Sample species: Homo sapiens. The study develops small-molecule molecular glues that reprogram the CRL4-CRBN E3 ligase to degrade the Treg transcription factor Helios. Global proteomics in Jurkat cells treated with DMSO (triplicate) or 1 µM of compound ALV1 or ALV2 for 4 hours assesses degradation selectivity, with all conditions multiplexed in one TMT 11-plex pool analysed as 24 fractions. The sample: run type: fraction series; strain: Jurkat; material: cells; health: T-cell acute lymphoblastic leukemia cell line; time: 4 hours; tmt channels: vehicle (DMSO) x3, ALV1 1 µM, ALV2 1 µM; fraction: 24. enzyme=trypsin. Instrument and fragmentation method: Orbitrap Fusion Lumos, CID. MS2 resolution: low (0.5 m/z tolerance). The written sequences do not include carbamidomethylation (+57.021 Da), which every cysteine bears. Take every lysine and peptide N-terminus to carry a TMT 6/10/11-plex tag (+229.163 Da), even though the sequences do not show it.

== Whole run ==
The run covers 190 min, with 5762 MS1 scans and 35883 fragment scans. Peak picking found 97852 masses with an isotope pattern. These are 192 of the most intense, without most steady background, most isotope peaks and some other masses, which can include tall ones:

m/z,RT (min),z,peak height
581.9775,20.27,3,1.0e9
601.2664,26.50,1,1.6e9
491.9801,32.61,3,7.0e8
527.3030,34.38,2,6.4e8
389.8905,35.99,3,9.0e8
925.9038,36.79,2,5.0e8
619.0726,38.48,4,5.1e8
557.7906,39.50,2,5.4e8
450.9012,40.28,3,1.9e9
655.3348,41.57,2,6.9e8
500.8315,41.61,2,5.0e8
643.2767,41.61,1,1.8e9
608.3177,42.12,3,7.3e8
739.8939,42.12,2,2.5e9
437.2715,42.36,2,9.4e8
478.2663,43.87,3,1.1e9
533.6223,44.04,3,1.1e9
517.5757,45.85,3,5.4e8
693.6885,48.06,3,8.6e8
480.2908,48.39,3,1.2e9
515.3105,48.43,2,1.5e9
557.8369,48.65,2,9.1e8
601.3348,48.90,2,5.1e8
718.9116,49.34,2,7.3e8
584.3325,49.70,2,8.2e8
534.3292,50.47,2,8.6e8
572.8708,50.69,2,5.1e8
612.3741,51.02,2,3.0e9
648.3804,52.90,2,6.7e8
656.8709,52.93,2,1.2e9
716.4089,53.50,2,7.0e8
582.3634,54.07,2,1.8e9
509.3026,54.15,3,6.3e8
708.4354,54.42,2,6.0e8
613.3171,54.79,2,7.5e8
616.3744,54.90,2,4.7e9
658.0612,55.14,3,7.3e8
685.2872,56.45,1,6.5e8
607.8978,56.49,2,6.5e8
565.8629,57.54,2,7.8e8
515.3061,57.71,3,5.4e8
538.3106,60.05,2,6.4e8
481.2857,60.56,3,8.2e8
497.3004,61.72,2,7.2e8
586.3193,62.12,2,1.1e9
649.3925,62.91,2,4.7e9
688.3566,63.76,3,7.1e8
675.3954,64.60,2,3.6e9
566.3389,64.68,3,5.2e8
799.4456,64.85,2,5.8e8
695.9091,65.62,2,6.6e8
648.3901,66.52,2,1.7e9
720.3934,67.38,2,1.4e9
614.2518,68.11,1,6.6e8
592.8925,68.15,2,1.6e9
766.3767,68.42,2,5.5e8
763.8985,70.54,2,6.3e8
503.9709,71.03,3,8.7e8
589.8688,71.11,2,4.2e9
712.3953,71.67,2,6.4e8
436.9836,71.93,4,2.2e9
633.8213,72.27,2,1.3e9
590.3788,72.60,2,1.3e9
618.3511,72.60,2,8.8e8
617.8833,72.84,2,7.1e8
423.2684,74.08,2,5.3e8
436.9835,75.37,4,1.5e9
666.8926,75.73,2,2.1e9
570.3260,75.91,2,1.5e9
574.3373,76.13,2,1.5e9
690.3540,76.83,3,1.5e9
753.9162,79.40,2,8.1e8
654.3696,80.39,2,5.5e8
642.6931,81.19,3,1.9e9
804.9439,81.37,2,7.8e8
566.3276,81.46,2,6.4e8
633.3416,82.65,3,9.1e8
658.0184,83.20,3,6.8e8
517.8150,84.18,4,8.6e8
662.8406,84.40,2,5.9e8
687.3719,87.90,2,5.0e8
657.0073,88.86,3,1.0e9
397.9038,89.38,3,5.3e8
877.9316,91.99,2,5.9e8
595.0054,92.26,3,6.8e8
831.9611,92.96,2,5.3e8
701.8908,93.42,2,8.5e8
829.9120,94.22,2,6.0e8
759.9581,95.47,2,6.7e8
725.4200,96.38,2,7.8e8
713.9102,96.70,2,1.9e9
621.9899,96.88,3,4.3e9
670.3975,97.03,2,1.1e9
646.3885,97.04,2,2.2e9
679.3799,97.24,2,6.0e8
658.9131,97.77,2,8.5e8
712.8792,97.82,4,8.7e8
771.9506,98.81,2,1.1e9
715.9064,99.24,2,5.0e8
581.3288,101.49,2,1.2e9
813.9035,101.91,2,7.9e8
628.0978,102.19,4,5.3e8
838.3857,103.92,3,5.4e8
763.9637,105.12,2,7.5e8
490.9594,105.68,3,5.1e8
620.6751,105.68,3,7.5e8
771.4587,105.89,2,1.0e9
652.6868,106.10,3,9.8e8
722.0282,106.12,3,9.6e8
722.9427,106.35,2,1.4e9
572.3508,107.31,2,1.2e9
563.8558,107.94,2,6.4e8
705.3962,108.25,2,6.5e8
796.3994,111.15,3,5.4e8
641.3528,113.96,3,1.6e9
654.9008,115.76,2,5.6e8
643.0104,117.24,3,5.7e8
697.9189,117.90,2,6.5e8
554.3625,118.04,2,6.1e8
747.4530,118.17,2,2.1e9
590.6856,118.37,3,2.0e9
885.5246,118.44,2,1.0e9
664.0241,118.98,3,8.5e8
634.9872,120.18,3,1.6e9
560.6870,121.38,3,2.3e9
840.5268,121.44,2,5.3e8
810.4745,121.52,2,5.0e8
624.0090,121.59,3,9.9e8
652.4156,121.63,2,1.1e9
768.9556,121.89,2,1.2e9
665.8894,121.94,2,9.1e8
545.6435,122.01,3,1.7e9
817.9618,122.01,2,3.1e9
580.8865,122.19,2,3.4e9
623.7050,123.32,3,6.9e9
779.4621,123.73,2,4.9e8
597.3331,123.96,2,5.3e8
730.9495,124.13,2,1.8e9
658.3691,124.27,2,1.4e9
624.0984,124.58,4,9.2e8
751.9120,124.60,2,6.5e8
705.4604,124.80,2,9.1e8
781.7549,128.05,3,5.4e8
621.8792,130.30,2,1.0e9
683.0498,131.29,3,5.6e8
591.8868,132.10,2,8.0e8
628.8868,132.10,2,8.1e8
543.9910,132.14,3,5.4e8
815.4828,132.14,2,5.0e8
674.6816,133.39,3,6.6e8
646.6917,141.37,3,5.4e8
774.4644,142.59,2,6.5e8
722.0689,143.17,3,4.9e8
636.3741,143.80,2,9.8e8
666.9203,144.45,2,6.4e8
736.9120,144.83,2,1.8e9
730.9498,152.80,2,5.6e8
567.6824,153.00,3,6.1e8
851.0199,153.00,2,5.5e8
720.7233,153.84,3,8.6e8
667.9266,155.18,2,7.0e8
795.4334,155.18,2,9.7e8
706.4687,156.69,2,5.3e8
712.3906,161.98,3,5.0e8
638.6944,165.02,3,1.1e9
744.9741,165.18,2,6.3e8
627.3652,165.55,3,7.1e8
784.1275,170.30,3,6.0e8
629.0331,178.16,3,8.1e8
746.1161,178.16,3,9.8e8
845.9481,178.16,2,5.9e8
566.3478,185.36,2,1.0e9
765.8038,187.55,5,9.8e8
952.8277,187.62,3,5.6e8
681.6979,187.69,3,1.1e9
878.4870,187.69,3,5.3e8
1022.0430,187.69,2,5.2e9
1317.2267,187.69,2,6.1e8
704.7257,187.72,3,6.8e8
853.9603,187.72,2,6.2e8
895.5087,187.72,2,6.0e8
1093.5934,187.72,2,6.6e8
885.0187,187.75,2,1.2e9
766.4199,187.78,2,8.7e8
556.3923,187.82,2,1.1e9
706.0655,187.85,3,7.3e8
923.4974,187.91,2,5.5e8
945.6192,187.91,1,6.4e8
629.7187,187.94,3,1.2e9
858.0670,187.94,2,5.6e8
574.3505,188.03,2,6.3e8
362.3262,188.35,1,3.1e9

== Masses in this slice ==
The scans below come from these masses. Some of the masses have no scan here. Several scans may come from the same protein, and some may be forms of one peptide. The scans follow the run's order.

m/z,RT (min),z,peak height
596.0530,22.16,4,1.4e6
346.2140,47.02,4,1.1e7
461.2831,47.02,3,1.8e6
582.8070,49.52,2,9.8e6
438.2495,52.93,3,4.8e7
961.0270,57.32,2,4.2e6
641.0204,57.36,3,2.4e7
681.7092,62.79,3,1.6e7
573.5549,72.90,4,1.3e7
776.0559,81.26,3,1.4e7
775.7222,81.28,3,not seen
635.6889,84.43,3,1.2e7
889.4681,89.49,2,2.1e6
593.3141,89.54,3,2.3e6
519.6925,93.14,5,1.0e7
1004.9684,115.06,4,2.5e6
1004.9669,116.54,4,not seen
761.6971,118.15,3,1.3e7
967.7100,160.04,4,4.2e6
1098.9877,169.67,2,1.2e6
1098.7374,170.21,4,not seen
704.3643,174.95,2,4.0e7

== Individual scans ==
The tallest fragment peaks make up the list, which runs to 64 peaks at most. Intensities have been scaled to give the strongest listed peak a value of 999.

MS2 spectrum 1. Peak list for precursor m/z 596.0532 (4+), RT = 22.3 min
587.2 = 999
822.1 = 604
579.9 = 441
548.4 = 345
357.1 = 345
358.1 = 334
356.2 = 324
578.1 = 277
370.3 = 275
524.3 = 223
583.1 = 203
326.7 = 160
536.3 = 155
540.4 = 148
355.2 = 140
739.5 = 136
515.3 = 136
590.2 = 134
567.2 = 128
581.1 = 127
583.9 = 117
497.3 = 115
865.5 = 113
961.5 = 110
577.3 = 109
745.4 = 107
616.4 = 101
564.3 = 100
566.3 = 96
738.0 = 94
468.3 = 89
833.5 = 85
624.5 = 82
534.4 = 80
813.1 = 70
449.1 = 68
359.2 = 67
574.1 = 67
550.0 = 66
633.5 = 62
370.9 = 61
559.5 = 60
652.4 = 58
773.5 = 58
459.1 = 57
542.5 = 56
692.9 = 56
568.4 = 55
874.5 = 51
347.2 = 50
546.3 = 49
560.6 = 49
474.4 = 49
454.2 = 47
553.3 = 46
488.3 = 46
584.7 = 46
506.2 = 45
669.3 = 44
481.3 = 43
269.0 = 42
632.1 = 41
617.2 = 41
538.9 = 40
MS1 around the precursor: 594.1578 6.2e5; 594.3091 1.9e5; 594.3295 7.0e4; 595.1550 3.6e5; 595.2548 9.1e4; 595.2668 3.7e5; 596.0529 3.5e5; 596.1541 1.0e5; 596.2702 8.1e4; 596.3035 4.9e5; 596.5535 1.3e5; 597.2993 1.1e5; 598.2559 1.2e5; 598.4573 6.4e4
ID: TLAHSPATSSTHSEEGAEAIR
Confidence: very strong
Lower-ranked matches: none in contention
Source protein: AP-5 complex subunit zeta-1 (AP5Z1, O43299)
Annotation: {"y16^2": 822.1, "b9^2 or y16^3": 548.4, "b5^2": 370.3, "b10-H2O^2": 583.1, "b4^2": 326.7, "b5": 739.5, "b3": 515.3, "b3-H2O": 497.3, "y17^2": 865.5, "y9": 961.5, "y7": 745.4, "y6": 616.4, "y14^2": 738.0, "y10^2": 550.0, "y5": 559.5, "b4": 652.4, "y15^2": 773.5, "y8": 874.5, "y4": 488.3, "y6 isotope": 617.2}

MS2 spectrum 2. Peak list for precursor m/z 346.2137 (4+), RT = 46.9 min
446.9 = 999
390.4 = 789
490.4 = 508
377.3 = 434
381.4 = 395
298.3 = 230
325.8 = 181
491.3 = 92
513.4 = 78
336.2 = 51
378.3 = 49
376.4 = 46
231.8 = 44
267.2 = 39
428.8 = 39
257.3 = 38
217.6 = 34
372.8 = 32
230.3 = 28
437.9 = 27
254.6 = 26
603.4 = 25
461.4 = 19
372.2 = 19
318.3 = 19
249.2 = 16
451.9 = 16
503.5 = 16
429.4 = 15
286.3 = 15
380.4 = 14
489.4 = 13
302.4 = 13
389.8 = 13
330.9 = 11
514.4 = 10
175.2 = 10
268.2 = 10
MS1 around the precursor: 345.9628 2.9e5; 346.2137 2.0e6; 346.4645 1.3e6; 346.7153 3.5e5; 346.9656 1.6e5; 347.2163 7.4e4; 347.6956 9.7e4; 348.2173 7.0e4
ID: FLLEHHK
Confidence: very strong
Lower-ranked matches: none in contention
Source protein: DCN1-like protein 1 (DCUN1D1, Q96GG9)
Annotation: {"y5^2": 446.9, "y4^2": 390.4, "b2": 490.4, "b1": 377.3, "y4-H2O^2": 381.4, "y5^3": 298.3, "y3^2": 325.8, "b2 isotope": 491.3, "y2": 513.4, "b1 isotope": 378.3, "y1": 376.4, "y2^2": 257.3, "y5-H2O^2": 437.9, "b3": 603.4, "y2 isotope": 514.4}

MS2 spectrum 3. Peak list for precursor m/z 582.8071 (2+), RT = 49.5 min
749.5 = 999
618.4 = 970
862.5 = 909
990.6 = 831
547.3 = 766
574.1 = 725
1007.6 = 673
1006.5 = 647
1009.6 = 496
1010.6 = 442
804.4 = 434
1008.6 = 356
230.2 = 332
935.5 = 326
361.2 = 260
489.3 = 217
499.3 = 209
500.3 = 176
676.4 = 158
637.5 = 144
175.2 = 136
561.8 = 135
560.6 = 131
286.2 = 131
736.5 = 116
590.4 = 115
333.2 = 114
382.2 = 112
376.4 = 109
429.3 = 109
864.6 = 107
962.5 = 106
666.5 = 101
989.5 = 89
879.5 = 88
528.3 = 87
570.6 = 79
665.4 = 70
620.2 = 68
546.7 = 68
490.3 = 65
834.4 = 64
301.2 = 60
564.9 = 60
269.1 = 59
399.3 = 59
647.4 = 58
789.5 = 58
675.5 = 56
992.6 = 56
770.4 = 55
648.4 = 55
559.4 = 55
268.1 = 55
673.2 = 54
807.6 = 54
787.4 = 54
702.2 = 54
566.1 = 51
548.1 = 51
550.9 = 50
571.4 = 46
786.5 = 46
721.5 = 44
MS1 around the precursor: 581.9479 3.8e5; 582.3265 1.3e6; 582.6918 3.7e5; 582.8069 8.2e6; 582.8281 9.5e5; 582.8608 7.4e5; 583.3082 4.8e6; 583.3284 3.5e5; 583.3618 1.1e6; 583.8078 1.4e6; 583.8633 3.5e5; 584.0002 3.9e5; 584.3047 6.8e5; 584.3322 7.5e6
ID: MQEMLQR
Confidence: very strong
Lower-ranked matches: none in contention
Source protein: Septin-5 (SEPTIN5, Q99719)
Annotation: {"b4": 749.5, "b3": 618.4, "b5": 862.5, "b6": 990.6, "y4": 547.3, "p-H2O^2": 574.1, "y6": 804.4, "b1": 361.2, "b2": 489.3, "y5": 676.4, "y1": 175.2, "y2-NH3": 286.2, "a3": 590.4, "a1": 333.2, "a6": 962.5, "b2 isotope": 490.3, "y3-NH3": 399.3, "y6-NH3": 787.4, "y4 isotope": 548.1, "y6-H2O": 786.5, "a4": 721.5}

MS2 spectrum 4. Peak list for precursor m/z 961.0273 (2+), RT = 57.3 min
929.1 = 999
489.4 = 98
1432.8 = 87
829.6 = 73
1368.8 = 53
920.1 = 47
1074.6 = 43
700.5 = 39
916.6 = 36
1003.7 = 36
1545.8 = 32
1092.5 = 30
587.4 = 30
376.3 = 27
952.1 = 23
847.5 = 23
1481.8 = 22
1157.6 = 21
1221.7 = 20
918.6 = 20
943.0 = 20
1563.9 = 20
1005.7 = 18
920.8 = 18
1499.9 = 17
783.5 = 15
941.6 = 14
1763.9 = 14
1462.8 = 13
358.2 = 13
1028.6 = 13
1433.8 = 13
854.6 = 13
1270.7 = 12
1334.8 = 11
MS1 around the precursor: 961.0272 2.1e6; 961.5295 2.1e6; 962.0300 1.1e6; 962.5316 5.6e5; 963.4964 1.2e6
ID: QTGALM(+15.99)ASSPQDIK
Confidence: very strong
Lower-ranked matches: none in contention
Source protein: DNA nucleotidylexotransferase (DNTT, P04053)
Annotation: {"y2": 489.4, "b12": 1432.8, "b5": 700.5, "y6": 916.6, "y7": 1003.7, "b13": 1545.8, "b9": 1092.5, "y1": 376.3, "p-H2O^2": 952.1, "b6": 847.5, "y9": 1221.7, "b7": 918.6, "y13": 1563.9, "b8": 1005.7, "y12": 1462.8, "b12 isotope": 1433.8, "y10": 1334.8}

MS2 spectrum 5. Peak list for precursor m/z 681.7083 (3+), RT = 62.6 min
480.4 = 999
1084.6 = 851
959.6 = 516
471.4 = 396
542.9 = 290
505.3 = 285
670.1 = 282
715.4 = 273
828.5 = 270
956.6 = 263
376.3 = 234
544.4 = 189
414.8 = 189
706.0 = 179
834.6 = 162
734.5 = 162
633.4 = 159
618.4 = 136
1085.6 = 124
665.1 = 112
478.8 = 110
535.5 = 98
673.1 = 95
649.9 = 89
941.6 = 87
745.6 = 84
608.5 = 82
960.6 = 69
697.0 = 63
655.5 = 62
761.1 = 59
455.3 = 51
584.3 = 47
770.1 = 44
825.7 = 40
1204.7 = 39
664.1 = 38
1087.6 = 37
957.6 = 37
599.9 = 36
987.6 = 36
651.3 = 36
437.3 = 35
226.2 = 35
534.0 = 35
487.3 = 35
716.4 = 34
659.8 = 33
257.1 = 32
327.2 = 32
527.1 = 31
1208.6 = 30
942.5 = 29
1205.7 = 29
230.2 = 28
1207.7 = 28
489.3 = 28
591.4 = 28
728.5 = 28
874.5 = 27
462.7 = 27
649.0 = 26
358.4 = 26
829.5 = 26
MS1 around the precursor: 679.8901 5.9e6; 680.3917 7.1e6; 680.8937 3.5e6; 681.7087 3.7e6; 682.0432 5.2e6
ID: LDQELQQPQTQEK
Confidence: very strong
Lower-ranked matches: none in contention
Source protein: TP53-binding protein 1 (TP53BP1, Q12888)
Annotation: {"y6^2": 480.4, "b7": 1084.6, "y6": 959.6, "y6-H2O^2": 471.4, "b7^2": 542.9, "y2": 505.3, "b4": 715.4, "b5": 828.5, "b6": 956.6, "y1": 376.3, "y7^2": 544.4, "b5^2": 414.8, "b10^2": 706.0, "b12^2": 834.6, "y4": 734.5, "y3": 633.4, "b7 isotope": 1085.6, "y9^2": 665.1, "b6^2": 478.8, "y7-H2O^2": 535.5, "y6-H2O": 941.6, "y8^2": 608.5, "y6 isotope": 960.6, "b10-H2O^2": 697.0, "b9^2": 655.5, "b11^2": 770.1, "y7": 1087.6, "b6 isotope": 957.6, "y2-H2O": 487.3, "b8^2": 591.4, "b5 isotope": 829.5}

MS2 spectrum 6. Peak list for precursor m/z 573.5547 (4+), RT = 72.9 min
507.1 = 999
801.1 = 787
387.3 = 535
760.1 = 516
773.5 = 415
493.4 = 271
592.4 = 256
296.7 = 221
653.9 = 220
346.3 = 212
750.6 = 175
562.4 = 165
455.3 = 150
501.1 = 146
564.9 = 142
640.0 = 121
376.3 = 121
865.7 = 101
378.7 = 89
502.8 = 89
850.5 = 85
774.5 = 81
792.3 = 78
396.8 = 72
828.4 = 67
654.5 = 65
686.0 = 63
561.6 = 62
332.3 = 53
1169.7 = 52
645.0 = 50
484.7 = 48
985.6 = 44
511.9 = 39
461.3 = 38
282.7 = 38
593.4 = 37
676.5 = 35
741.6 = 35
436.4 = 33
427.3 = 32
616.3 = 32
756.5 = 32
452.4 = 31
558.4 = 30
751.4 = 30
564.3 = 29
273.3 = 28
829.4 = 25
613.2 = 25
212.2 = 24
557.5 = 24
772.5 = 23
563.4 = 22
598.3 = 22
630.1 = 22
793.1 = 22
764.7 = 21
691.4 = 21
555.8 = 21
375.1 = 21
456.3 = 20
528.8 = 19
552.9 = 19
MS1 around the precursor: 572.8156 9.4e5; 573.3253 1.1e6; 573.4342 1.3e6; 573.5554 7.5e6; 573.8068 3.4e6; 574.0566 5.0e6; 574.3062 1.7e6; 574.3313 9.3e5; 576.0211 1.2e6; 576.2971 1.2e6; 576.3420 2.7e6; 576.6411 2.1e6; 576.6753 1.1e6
ID: PQHVTETFHPDPNWK
Confidence: very strong
Lower-ranked matches: none in contention
Source protein: TNF receptor-associated factor 4 (TRAF4, Q9BUZ4)
Annotation: {"b11^3": 507.1, "y11^2": 801.1, "y4^2": 387.3, "b11^2": 760.1, "y4": 773.5, "y6^2": 493.4, "b3": 592.4, "b3^2": 296.7, "b9^2": 653.9, "b4^2": 346.3, "y10^2": 750.6, "y2": 562.4, "b2": 455.3, "y1": 376.3, "b13^2": 865.7, "b7-H2O^2": 502.8, "y12^2": 850.5, "b5^2": 396.8, "y9^2": 686.0, "b8": 1169.7, "y6": 985.6, "b7^2": 511.9, "b6^2": 461.3, "b3 isotope": 593.4, "y3": 676.5, "a2": 427.3, "y4-NH3": 756.5, "a3": 564.3, "y2 isotope": 563.4, "b4": 691.4, "b2 isotope": 456.3}

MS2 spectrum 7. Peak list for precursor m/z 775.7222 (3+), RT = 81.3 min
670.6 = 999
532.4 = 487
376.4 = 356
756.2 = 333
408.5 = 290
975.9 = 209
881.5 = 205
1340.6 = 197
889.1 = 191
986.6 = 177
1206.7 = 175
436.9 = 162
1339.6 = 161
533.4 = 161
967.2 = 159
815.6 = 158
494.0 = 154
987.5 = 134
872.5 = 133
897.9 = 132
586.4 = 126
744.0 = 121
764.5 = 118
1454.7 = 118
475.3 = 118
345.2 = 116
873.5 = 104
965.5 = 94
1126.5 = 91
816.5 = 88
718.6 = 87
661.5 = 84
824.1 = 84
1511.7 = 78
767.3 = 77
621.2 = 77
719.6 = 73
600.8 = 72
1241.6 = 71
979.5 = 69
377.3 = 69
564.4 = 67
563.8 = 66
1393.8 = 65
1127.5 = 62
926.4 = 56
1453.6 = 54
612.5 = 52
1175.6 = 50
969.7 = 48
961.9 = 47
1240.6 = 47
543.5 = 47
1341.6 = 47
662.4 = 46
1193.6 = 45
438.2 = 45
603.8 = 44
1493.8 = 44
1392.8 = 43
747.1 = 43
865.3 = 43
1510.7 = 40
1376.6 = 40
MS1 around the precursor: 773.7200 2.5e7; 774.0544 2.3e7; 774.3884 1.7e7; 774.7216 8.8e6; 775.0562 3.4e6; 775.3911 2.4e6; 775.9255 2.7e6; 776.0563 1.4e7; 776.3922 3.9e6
ID: QNYDDNFNVNGPGEGVK
Confidence: very strong
Lower-ranked matches: none in contention
Source protein: DnaJ homolog subfamily C member 21 (DNAJC21, Q5F1R6)
Annotation: {"b9^2": 670.6, "y3": 532.4, "y1": 376.4, "b11^2": 756.2, "y6^2": 408.5, "y8": 986.6, "y7^2": 436.9, "b9": 1339.6, "y3 isotope": 533.4, "y6": 815.6, "y8^2": 494.0, "y8 isotope": 987.5, "y7": 872.5, "b14^2": 897.9, "y2": 475.3, "b7": 1126.5, "y6 isotope": 816.5, "y5 or b10-H2O^2": 718.6, "y4 or b9-H2O^2": 661.5, "b13-H2O^2": 824.1, "b6": 979.5, "y1 isotope": 377.3, "b7 isotope": 1127.5, "b10": 1453.6, "b8": 1240.6, "y9^2": 543.5, "b11": 1510.7}

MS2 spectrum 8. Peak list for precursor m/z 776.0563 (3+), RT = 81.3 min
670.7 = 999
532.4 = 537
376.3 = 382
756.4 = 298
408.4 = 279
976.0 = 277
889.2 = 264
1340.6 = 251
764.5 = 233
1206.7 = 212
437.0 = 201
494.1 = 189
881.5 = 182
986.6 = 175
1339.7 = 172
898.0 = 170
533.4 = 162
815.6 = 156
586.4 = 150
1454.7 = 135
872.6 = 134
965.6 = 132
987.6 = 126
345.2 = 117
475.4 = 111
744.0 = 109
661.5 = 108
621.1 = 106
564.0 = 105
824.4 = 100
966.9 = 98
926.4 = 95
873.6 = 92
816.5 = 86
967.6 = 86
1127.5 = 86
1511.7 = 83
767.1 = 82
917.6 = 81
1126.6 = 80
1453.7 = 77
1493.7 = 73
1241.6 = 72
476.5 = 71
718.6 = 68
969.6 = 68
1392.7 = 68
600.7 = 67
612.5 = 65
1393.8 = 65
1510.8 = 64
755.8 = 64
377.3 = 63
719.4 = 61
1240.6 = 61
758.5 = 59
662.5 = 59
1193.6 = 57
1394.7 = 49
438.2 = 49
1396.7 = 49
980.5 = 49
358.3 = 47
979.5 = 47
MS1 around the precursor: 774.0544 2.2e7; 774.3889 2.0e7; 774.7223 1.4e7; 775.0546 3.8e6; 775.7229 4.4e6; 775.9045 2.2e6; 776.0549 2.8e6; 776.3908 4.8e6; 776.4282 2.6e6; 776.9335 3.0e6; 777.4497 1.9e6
ID: QNYDDN(+0.98)FNVNGPGEGVK
Confidence: very weak
Lower-ranked matches: QNYDDNFNVN(+0.98)GPGEGVK, very weak; QNYDDNFNVNGPGEGVK as its M+1 isotope, very weak; QN(+0.98)YDDNFNVNGPGEGVK, very weak
Either deamidation, or the instrument picked a heavier isotope.
Source protein: DnaJ homolog subfamily C member 21 (DNAJC21, Q5F1R6), if the peptide is right
Annotation for the first candidate: {"b9^2": 670.7, "y3": 532.4, "y1": 376.3, "b11^2": 756.4, "y6^2": 408.4, "b16^2 or y16-H2O^2": 976.0, "b14-H2O^2": 889.2, "b9": 1340.6, "y7^2": 437.0, "y8^2": 494.1, "y8": 986.6, "b14^2": 898.0, "y3 isotope": 533.4, "y6": 815.6, "b10": 1454.7, "y7": 872.6, "y8 isotope": 987.6, "y2": 475.4, "y4": 661.5, "b13-H2O^2": 824.4, "b16-H2O^2": 966.9, "b15^2": 926.4, "y7 isotope": 873.6, "y6 isotope": 816.5, "b7": 1127.5, "b11": 1511.7, "b15-H2O^2": 917.6, "b11-H2O": 1493.7, "b8": 1241.6, "y8-NH3": 969.6, "y10^2": 600.7, "b8-H2O^2": 612.5, "y1 isotope": 377.3, "y4 isotope": 662.5, "b6": 980.5}

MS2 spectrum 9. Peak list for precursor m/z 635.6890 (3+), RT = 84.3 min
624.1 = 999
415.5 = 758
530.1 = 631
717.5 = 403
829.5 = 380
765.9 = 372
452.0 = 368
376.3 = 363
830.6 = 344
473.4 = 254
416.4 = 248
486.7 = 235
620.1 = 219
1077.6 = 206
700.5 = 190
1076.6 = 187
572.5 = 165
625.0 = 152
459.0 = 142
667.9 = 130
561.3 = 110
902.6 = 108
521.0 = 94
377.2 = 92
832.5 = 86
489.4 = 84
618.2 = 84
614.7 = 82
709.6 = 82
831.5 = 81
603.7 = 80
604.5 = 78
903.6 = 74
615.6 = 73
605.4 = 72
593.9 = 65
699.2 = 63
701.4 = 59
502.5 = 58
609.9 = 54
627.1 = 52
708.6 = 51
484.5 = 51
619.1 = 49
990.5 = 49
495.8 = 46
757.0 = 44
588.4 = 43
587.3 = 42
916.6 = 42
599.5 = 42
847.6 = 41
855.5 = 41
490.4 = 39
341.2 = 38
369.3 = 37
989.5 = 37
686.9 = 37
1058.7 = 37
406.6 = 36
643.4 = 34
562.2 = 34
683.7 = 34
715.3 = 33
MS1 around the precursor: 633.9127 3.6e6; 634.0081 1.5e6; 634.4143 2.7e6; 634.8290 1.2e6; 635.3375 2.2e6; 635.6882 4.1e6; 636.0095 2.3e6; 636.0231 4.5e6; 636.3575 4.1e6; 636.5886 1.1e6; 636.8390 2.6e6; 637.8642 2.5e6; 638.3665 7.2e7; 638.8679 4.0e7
Compared with scan 4, the neutral mass is about 15.99 Da lighter. Recurring here: that scan's b5, y1, y2 and y6. Moved by the same mass: that scan's b7 to 902.6, b8 to 989.5, b9 to 1076.6.
ID: QTGALMASSPQDIK
Confidence: very strong
Lower-ranked matches: none in contention
Source protein: DNA nucleotidylexotransferase (DNTT, P04053)
Annotation: {"y5^2": 415.5, "b9-H2O^2": 530.1, "y5": 829.5, "b13^2": 765.9, "b7^2": 452.0, "y1": 376.3, "b5": 700.5, "b9": 1076.6, "y6^2": 459.0, "b7": 902.6, "y1 isotope": 377.2, "y2": 489.4, "y9^2": 603.7, "b7 isotope": 903.6, "b5 isotope": 701.4, "y7^2": 502.5, "y6": 916.6, "b8": 989.5}

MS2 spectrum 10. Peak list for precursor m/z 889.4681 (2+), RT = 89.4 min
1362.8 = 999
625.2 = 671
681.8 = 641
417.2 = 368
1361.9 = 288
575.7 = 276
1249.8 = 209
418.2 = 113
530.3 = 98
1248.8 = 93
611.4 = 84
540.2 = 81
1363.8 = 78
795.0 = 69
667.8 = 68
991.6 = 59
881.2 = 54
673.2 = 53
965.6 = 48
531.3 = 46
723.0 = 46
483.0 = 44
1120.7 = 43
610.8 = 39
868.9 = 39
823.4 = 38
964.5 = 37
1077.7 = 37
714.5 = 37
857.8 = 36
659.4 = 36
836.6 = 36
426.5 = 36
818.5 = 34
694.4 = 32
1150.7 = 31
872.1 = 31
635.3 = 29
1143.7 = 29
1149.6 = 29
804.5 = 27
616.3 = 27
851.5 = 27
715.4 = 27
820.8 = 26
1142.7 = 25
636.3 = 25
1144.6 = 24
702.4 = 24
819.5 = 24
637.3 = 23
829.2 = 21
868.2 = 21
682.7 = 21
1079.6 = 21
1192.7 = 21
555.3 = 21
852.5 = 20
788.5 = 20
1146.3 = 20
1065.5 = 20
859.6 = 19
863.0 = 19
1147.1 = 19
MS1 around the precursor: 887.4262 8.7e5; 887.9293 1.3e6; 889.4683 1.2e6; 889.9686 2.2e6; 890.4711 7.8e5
ID: QAAVDHINAVIPEGD
Confidence: very strong
Lower-ranked matches: none in contention
Source protein: Ras GTPase-activating-like protein IQGAP2 (IQGAP2, Q13576)
Annotation: {"b10^2": 625.2, "b11^2": 681.8, "y4": 417.2, "b11": 1361.9, "b9^2": 575.7, "y4 isotope": 418.2, "y5": 530.3, "b10": 1248.8, "y6-H2O": 611.4, "b8^2": 540.2, "y5 isotope": 531.3, "a6": 823.4, "b7": 964.5, "b5": 714.5, "b9": 1149.6, "b6": 851.5}

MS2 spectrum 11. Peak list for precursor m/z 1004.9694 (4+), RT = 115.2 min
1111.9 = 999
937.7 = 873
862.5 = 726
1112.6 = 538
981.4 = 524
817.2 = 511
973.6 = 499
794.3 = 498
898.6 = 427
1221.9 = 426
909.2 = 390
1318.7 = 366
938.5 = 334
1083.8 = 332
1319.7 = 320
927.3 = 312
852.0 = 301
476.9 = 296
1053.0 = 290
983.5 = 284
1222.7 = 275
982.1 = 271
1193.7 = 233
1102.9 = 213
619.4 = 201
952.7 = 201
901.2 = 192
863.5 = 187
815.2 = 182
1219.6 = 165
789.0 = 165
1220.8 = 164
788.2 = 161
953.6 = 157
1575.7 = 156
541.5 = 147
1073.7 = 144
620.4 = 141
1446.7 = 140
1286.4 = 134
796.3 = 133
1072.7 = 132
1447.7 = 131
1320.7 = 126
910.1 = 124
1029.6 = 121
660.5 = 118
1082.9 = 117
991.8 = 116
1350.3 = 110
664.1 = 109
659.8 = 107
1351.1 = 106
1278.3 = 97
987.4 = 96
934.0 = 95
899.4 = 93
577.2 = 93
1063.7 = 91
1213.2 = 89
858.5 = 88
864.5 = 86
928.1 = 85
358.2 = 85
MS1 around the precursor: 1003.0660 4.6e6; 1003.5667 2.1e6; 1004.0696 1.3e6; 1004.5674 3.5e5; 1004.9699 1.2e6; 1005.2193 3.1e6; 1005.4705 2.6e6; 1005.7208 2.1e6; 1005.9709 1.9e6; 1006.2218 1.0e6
ID: QGSGSSQ(+0.98)PMEVQEGYGFGSGDDPYSSAEPHVSGVK
Confidence: weak
Lower-ranked matches: Q(+0.98)GSGSSQPMEVQEGYGFGSGDDPYSSAEPHVSGVK, weak
Localization is not certain.
Source protein: Transcription intermediary factor 1-beta (TRIM28, Q13263)
Annotation for the first candidate: {"y20^2": 1111.9, "y16^2": 937.7, "b7": 862.5, "y17^2": 981.4, "y13^2": 794.3, "b15^2": 898.6, "y22^2": 1221.9, "y15^2": 909.2, "b11": 1318.7, "b11 isotope": 1319.7, "y7^2": 476.9, "y4": 619.4, "y7": 952.7, "b7 isotope": 863.5, "b10": 1219.6, "b13": 1575.7, "y8^2 or b4-H2O": 541.5, "b12": 1446.7, "y23^2": 1286.4, "b19^2": 1072.7, "b12 isotope": 1447.7, "b17-H2O^2": 991.8, "y24^2": 1350.3, "y11^2": 664.1, "y9^2": 577.2, "y8-H2O or b19-H2O^2": 1063.7, "b1 or y1-H2O": 358.2}

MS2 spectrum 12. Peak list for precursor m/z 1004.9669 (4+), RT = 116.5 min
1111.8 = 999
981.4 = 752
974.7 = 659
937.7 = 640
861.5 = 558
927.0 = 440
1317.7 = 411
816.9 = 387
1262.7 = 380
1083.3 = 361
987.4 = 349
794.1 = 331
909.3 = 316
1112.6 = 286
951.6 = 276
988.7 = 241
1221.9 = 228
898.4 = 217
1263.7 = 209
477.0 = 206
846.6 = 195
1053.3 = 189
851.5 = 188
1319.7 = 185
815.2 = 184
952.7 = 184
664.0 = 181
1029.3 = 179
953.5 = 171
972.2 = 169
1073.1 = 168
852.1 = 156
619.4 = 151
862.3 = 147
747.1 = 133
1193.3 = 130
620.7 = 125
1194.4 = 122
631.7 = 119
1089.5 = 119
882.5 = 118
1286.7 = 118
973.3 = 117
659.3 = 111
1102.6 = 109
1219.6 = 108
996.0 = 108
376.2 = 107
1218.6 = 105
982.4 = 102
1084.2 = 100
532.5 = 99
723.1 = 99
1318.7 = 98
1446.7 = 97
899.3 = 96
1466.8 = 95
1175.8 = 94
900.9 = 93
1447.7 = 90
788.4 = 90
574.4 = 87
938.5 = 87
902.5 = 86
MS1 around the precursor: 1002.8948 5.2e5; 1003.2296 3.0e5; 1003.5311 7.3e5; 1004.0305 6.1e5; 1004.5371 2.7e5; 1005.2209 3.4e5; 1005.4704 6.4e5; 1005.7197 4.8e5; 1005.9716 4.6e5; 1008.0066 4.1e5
ID: QGSGSSQPMEVQ(+0.98)EGYGFGSGDDPYSSAEPHVSGVK
Confidence: weak
Lower-ranked matches: Q(+0.98)GSGSSQPMEVQEGYGFGSGDDPYSSAEPHVSGVK, very weak; QGSGSSQ(+0.98)PMEVQEGYGFGSGDDPYSSAEPHVSGVK, very weak
Localization is not certain.
Source protein: Transcription intermediary factor 1-beta (TRIM28, Q13263)
Annotation for the first candidate: {"y20^2": 1111.8, "y17^2": 981.4, "y16^2": 937.7, "b7": 861.5, "b11": 1317.7, "b14^2": 816.9, "y19^2": 1083.3, "y13^2": 794.1, "y15^2": 909.3, "y7^2": 477.0, "y14^2": 851.5, "y11^2": 664.0, "b18^2": 1029.3, "y4": 619.4, "b7 isotope": 862.3, "y21^2": 1193.3, "b9": 1089.5, "y1": 376.2, "b10": 1218.6, "y3": 532.5, "b11 isotope": 1318.7, "b12": 1446.7, "y24^3": 900.9, "b12 isotope": 1447.7}

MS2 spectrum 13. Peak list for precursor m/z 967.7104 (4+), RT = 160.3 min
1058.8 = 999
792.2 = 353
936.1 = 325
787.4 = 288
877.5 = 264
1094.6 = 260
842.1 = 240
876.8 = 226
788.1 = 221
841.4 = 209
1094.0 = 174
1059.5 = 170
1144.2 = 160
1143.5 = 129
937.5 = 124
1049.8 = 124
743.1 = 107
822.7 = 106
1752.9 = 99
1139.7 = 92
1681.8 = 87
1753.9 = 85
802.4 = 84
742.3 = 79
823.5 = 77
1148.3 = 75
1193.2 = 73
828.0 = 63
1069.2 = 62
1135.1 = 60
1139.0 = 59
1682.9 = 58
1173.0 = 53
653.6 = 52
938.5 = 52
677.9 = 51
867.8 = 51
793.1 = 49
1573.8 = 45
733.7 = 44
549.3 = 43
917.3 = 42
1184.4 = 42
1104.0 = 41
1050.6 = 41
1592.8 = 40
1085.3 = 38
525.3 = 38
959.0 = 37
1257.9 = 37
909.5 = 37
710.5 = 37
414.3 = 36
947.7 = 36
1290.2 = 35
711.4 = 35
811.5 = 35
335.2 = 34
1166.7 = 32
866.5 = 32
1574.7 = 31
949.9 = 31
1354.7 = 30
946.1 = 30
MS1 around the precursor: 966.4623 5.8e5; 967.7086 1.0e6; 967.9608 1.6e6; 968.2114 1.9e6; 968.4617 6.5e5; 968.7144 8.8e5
ID: LAS(+79.97)PSGSTSSGLEVVAPEGTSAPGGGPGTLDDSATICR
Confidence: very weak
Lower-ranked matches: LASPSGS(+79.97)TSSGLEVVAPEGTSAPGGGPGTLDDSATICR, very weak; LASPS(+79.97)GSTSSGLEVVAPEGTSAPGGGPGTLDDSATICR, very weak; LASPSGSTS(+79.97)SGLEVVAPEGTSAPGGGPGTLDDSATICR, very weak
Localization is not certain.
Source protein: Transcription intermediary factor 1-beta (TRIM28, Q13263)
Annotation for the first candidate: {"y22^2": 1058.8, "b14^2": 792.2, "y16^2": 787.4, "b17-H3PO4^2 or b16^2": 876.8, "b15^2": 841.4, "y23^2": 1094.0, "y24^2 or b11-H3PO4": 1143.5, "y8": 937.5, "y22-H2O^2": 1049.8, "b16": 1752.9, "b15": 1681.8, "b16 isotope": 1753.9, "y25^2": 1193.2, "b20^2": 1069.2, "b15 isotope": 1682.9, "y12^2": 653.6, "y8 isotope": 938.5, "y16": 1573.8, "y4": 549.3, "y19^2": 917.3, "y26^2": 1257.9, "b7": 909.5, "y14^2": 710.5, "b2": 414.3, "b7-H3PO4": 811.5, "y2": 335.2, "b10-H2O": 1166.7, "y18^2": 866.5, "y16 isotope": 1574.7, "b12": 1354.7}

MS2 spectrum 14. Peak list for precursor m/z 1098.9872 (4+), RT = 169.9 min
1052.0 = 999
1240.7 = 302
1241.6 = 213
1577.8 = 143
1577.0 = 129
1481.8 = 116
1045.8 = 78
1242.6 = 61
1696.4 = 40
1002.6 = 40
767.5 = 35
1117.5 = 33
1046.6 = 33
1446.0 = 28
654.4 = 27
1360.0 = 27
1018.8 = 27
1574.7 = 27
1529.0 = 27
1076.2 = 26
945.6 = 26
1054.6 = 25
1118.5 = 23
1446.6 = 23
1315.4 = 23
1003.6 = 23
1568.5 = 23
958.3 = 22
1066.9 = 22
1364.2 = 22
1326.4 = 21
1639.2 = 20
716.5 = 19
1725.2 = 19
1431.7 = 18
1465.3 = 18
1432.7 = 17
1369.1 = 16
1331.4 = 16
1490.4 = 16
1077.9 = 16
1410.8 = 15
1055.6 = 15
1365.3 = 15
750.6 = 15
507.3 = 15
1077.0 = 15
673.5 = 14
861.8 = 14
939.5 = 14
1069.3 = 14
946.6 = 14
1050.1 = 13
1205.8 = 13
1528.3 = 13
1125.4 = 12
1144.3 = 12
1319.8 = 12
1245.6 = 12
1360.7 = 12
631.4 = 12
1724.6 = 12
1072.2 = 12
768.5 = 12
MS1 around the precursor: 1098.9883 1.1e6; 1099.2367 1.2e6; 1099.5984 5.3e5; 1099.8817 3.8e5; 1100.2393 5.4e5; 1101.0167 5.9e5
ID: NYFLGDDGEPPCGLCVEQGHDGATAAWQDGPGCDVLER as its M+1 isotope
Confidence: moderate
Lower-ranked matches: NYFLGDDGEPPCGLCVEQ(+0.98)GHDGATAAWQDGPGCDVLER, very weak
Either deamidation, or the instrument picked a heavier isotope.
Source protein: GPI ethanolamine phosphate transferase 2, catalytic subunit (PIGG, Q5H8A4)
Annotation for the first candidate: {"b9": 1240.7, "b9 isotope": 1241.6, "b12-NH3": 1577.8, "y29^2": 1577.0, "y9": 1002.6, "b4": 767.5, "y10": 1117.5, "b25^2": 1446.0, "b3": 654.4, "b23^2": 1360.0, "y8": 945.6, "b7": 1054.6, "y10 isotope": 1118.5, "y9 isotope": 1003.6, "b7 isotope": 1055.6, "y8 isotope": 946.6, "b4 isotope": 768.5}

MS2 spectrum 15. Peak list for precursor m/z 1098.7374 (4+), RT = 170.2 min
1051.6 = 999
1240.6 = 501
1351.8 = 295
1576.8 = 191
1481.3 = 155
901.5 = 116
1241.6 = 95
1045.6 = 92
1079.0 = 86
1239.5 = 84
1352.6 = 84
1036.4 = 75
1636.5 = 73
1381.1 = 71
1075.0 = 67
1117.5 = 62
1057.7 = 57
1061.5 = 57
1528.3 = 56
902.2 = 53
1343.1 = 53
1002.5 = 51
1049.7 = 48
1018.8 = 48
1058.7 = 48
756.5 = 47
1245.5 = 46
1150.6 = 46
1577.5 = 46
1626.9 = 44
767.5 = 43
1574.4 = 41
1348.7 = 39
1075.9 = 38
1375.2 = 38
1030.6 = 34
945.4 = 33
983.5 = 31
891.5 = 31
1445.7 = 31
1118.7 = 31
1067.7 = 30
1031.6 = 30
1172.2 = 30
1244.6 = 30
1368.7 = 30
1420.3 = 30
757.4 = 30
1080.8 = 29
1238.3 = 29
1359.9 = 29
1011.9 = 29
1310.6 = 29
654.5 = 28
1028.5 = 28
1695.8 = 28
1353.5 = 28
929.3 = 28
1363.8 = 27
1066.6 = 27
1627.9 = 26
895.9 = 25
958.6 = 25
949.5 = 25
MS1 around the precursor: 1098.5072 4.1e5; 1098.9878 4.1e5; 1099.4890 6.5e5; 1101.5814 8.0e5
ID: NYFLGDDGEPPCGLCVEQGHDGATAAWQDGPGCDVLER
Confidence: strong
Lower-ranked matches: none in contention
Source protein: GPI ethanolamine phosphate transferase 2, catalytic subunit (PIGG, Q5H8A4)
Annotation: {"y29^3": 1051.6, "b9": 1240.6, "y29^2 or b12-H2O": 1576.8, "b26^2": 1481.3, "b9 isotope": 1241.6, "y29-H2O^3": 1045.6, "y10": 1117.5, "y28^2": 1528.3, "y9": 1002.5, "y11": 1245.5, "b4": 767.5, "b27^2": 1574.4, "y8": 945.4, "b25^2": 1445.7, "y10 isotope": 1118.7, "b23^2": 1359.9, "b3": 654.5, "b29^2": 1695.8}

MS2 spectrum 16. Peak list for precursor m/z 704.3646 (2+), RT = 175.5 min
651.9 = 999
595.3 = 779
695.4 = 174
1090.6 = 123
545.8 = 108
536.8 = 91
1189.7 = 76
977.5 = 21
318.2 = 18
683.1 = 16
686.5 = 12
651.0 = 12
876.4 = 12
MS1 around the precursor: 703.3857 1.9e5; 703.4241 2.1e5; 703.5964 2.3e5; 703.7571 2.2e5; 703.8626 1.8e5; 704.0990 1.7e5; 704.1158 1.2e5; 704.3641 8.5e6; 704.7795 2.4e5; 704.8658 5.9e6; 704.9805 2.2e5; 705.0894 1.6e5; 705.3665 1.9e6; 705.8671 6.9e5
ID: EESDWTIVLS
Confidence: strong
Lower-ranked matches: none in contention
Source protein: Branched-chain-amino-acid aminotransferase, cytosolic (BCAT1, P54687)
Annotation: {"p-H2O^2": 695.4, "b7": 1090.6, "b8": 1189.7, "b6": 977.5, "y3": 318.2, "b5": 876.4}

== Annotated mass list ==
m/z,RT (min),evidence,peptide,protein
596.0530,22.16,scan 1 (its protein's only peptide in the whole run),TLAHSPATSSTHSEEGAEAIR,AP5Z1 (rests on one peptide)
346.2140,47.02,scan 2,FLLEHHK,DCUN1D1
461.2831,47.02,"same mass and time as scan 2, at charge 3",FLLEHHK,DCUN1D1
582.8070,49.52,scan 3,MQEMLQR,SEPTIN5
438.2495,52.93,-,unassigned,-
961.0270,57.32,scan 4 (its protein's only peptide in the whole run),QTGALM(+15.99)ASSPQDIK,DNTT (rests on one peptide)
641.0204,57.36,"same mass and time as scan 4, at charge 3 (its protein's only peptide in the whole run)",QTGALM(+15.99)ASSPQDIK,DNTT (rests on one peptide)
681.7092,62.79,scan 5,LDQELQQPQTQEK,TP53BP1
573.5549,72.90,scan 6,PQHVTETFHPDPNWK,TRAF4
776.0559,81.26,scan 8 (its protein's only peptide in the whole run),QNYDDN(+0.98)FNVNGPGEGVK (only a guess),"DNAJC21, if the peptide is right (rests on one peptide)"
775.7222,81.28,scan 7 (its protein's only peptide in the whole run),QNYDDNFNVNGPGEGVK,DNAJC21 (rests on one peptide)
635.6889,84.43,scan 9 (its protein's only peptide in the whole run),QTGALMASSPQDIK,DNTT (rests on one peptide)
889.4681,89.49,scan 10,QAAVDHINAVIPEGD,IQGAP2
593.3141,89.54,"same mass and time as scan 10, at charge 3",QAAVDHINAVIPEGD,IQGAP2
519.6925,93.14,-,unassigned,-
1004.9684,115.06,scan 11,QGSGSSQ(+0.98)PMEVQEGYGFGSGDDPYSSAEPHVSGVK (site uncertain),TRIM28
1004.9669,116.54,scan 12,QGSGSSQPMEVQ(+0.98)EGYGFGSGDDPYSSAEPHVSGVK (site uncertain),TRIM28
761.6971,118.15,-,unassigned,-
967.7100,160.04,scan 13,LAS(+79.97)PSGSTSSGLEVVAPEGTSAPGGGPGTLDDSATICR (site uncertain),TRIM28
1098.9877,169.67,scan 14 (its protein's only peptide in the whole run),NYFLGDDGEPPCGLCVEQGHDGATAAWQDGPGCDVLER as its M+1 isotope (uncertain),PIGG (rests on one peptide)
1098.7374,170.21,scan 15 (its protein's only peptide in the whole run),NYFLGDDGEPPCGLCVEQGHDGATAAWQDGPGCDVLER,PIGG (rests on one peptide)
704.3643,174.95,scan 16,EESDWTIVLS,BCAT1

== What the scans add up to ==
- Scans 11, 12 and 13: 2 peptides of Transcription intermediary factor 1-beta (TRIM28, Q13263). These scans cover residues 435-469 and 592-629 of its 835 residues.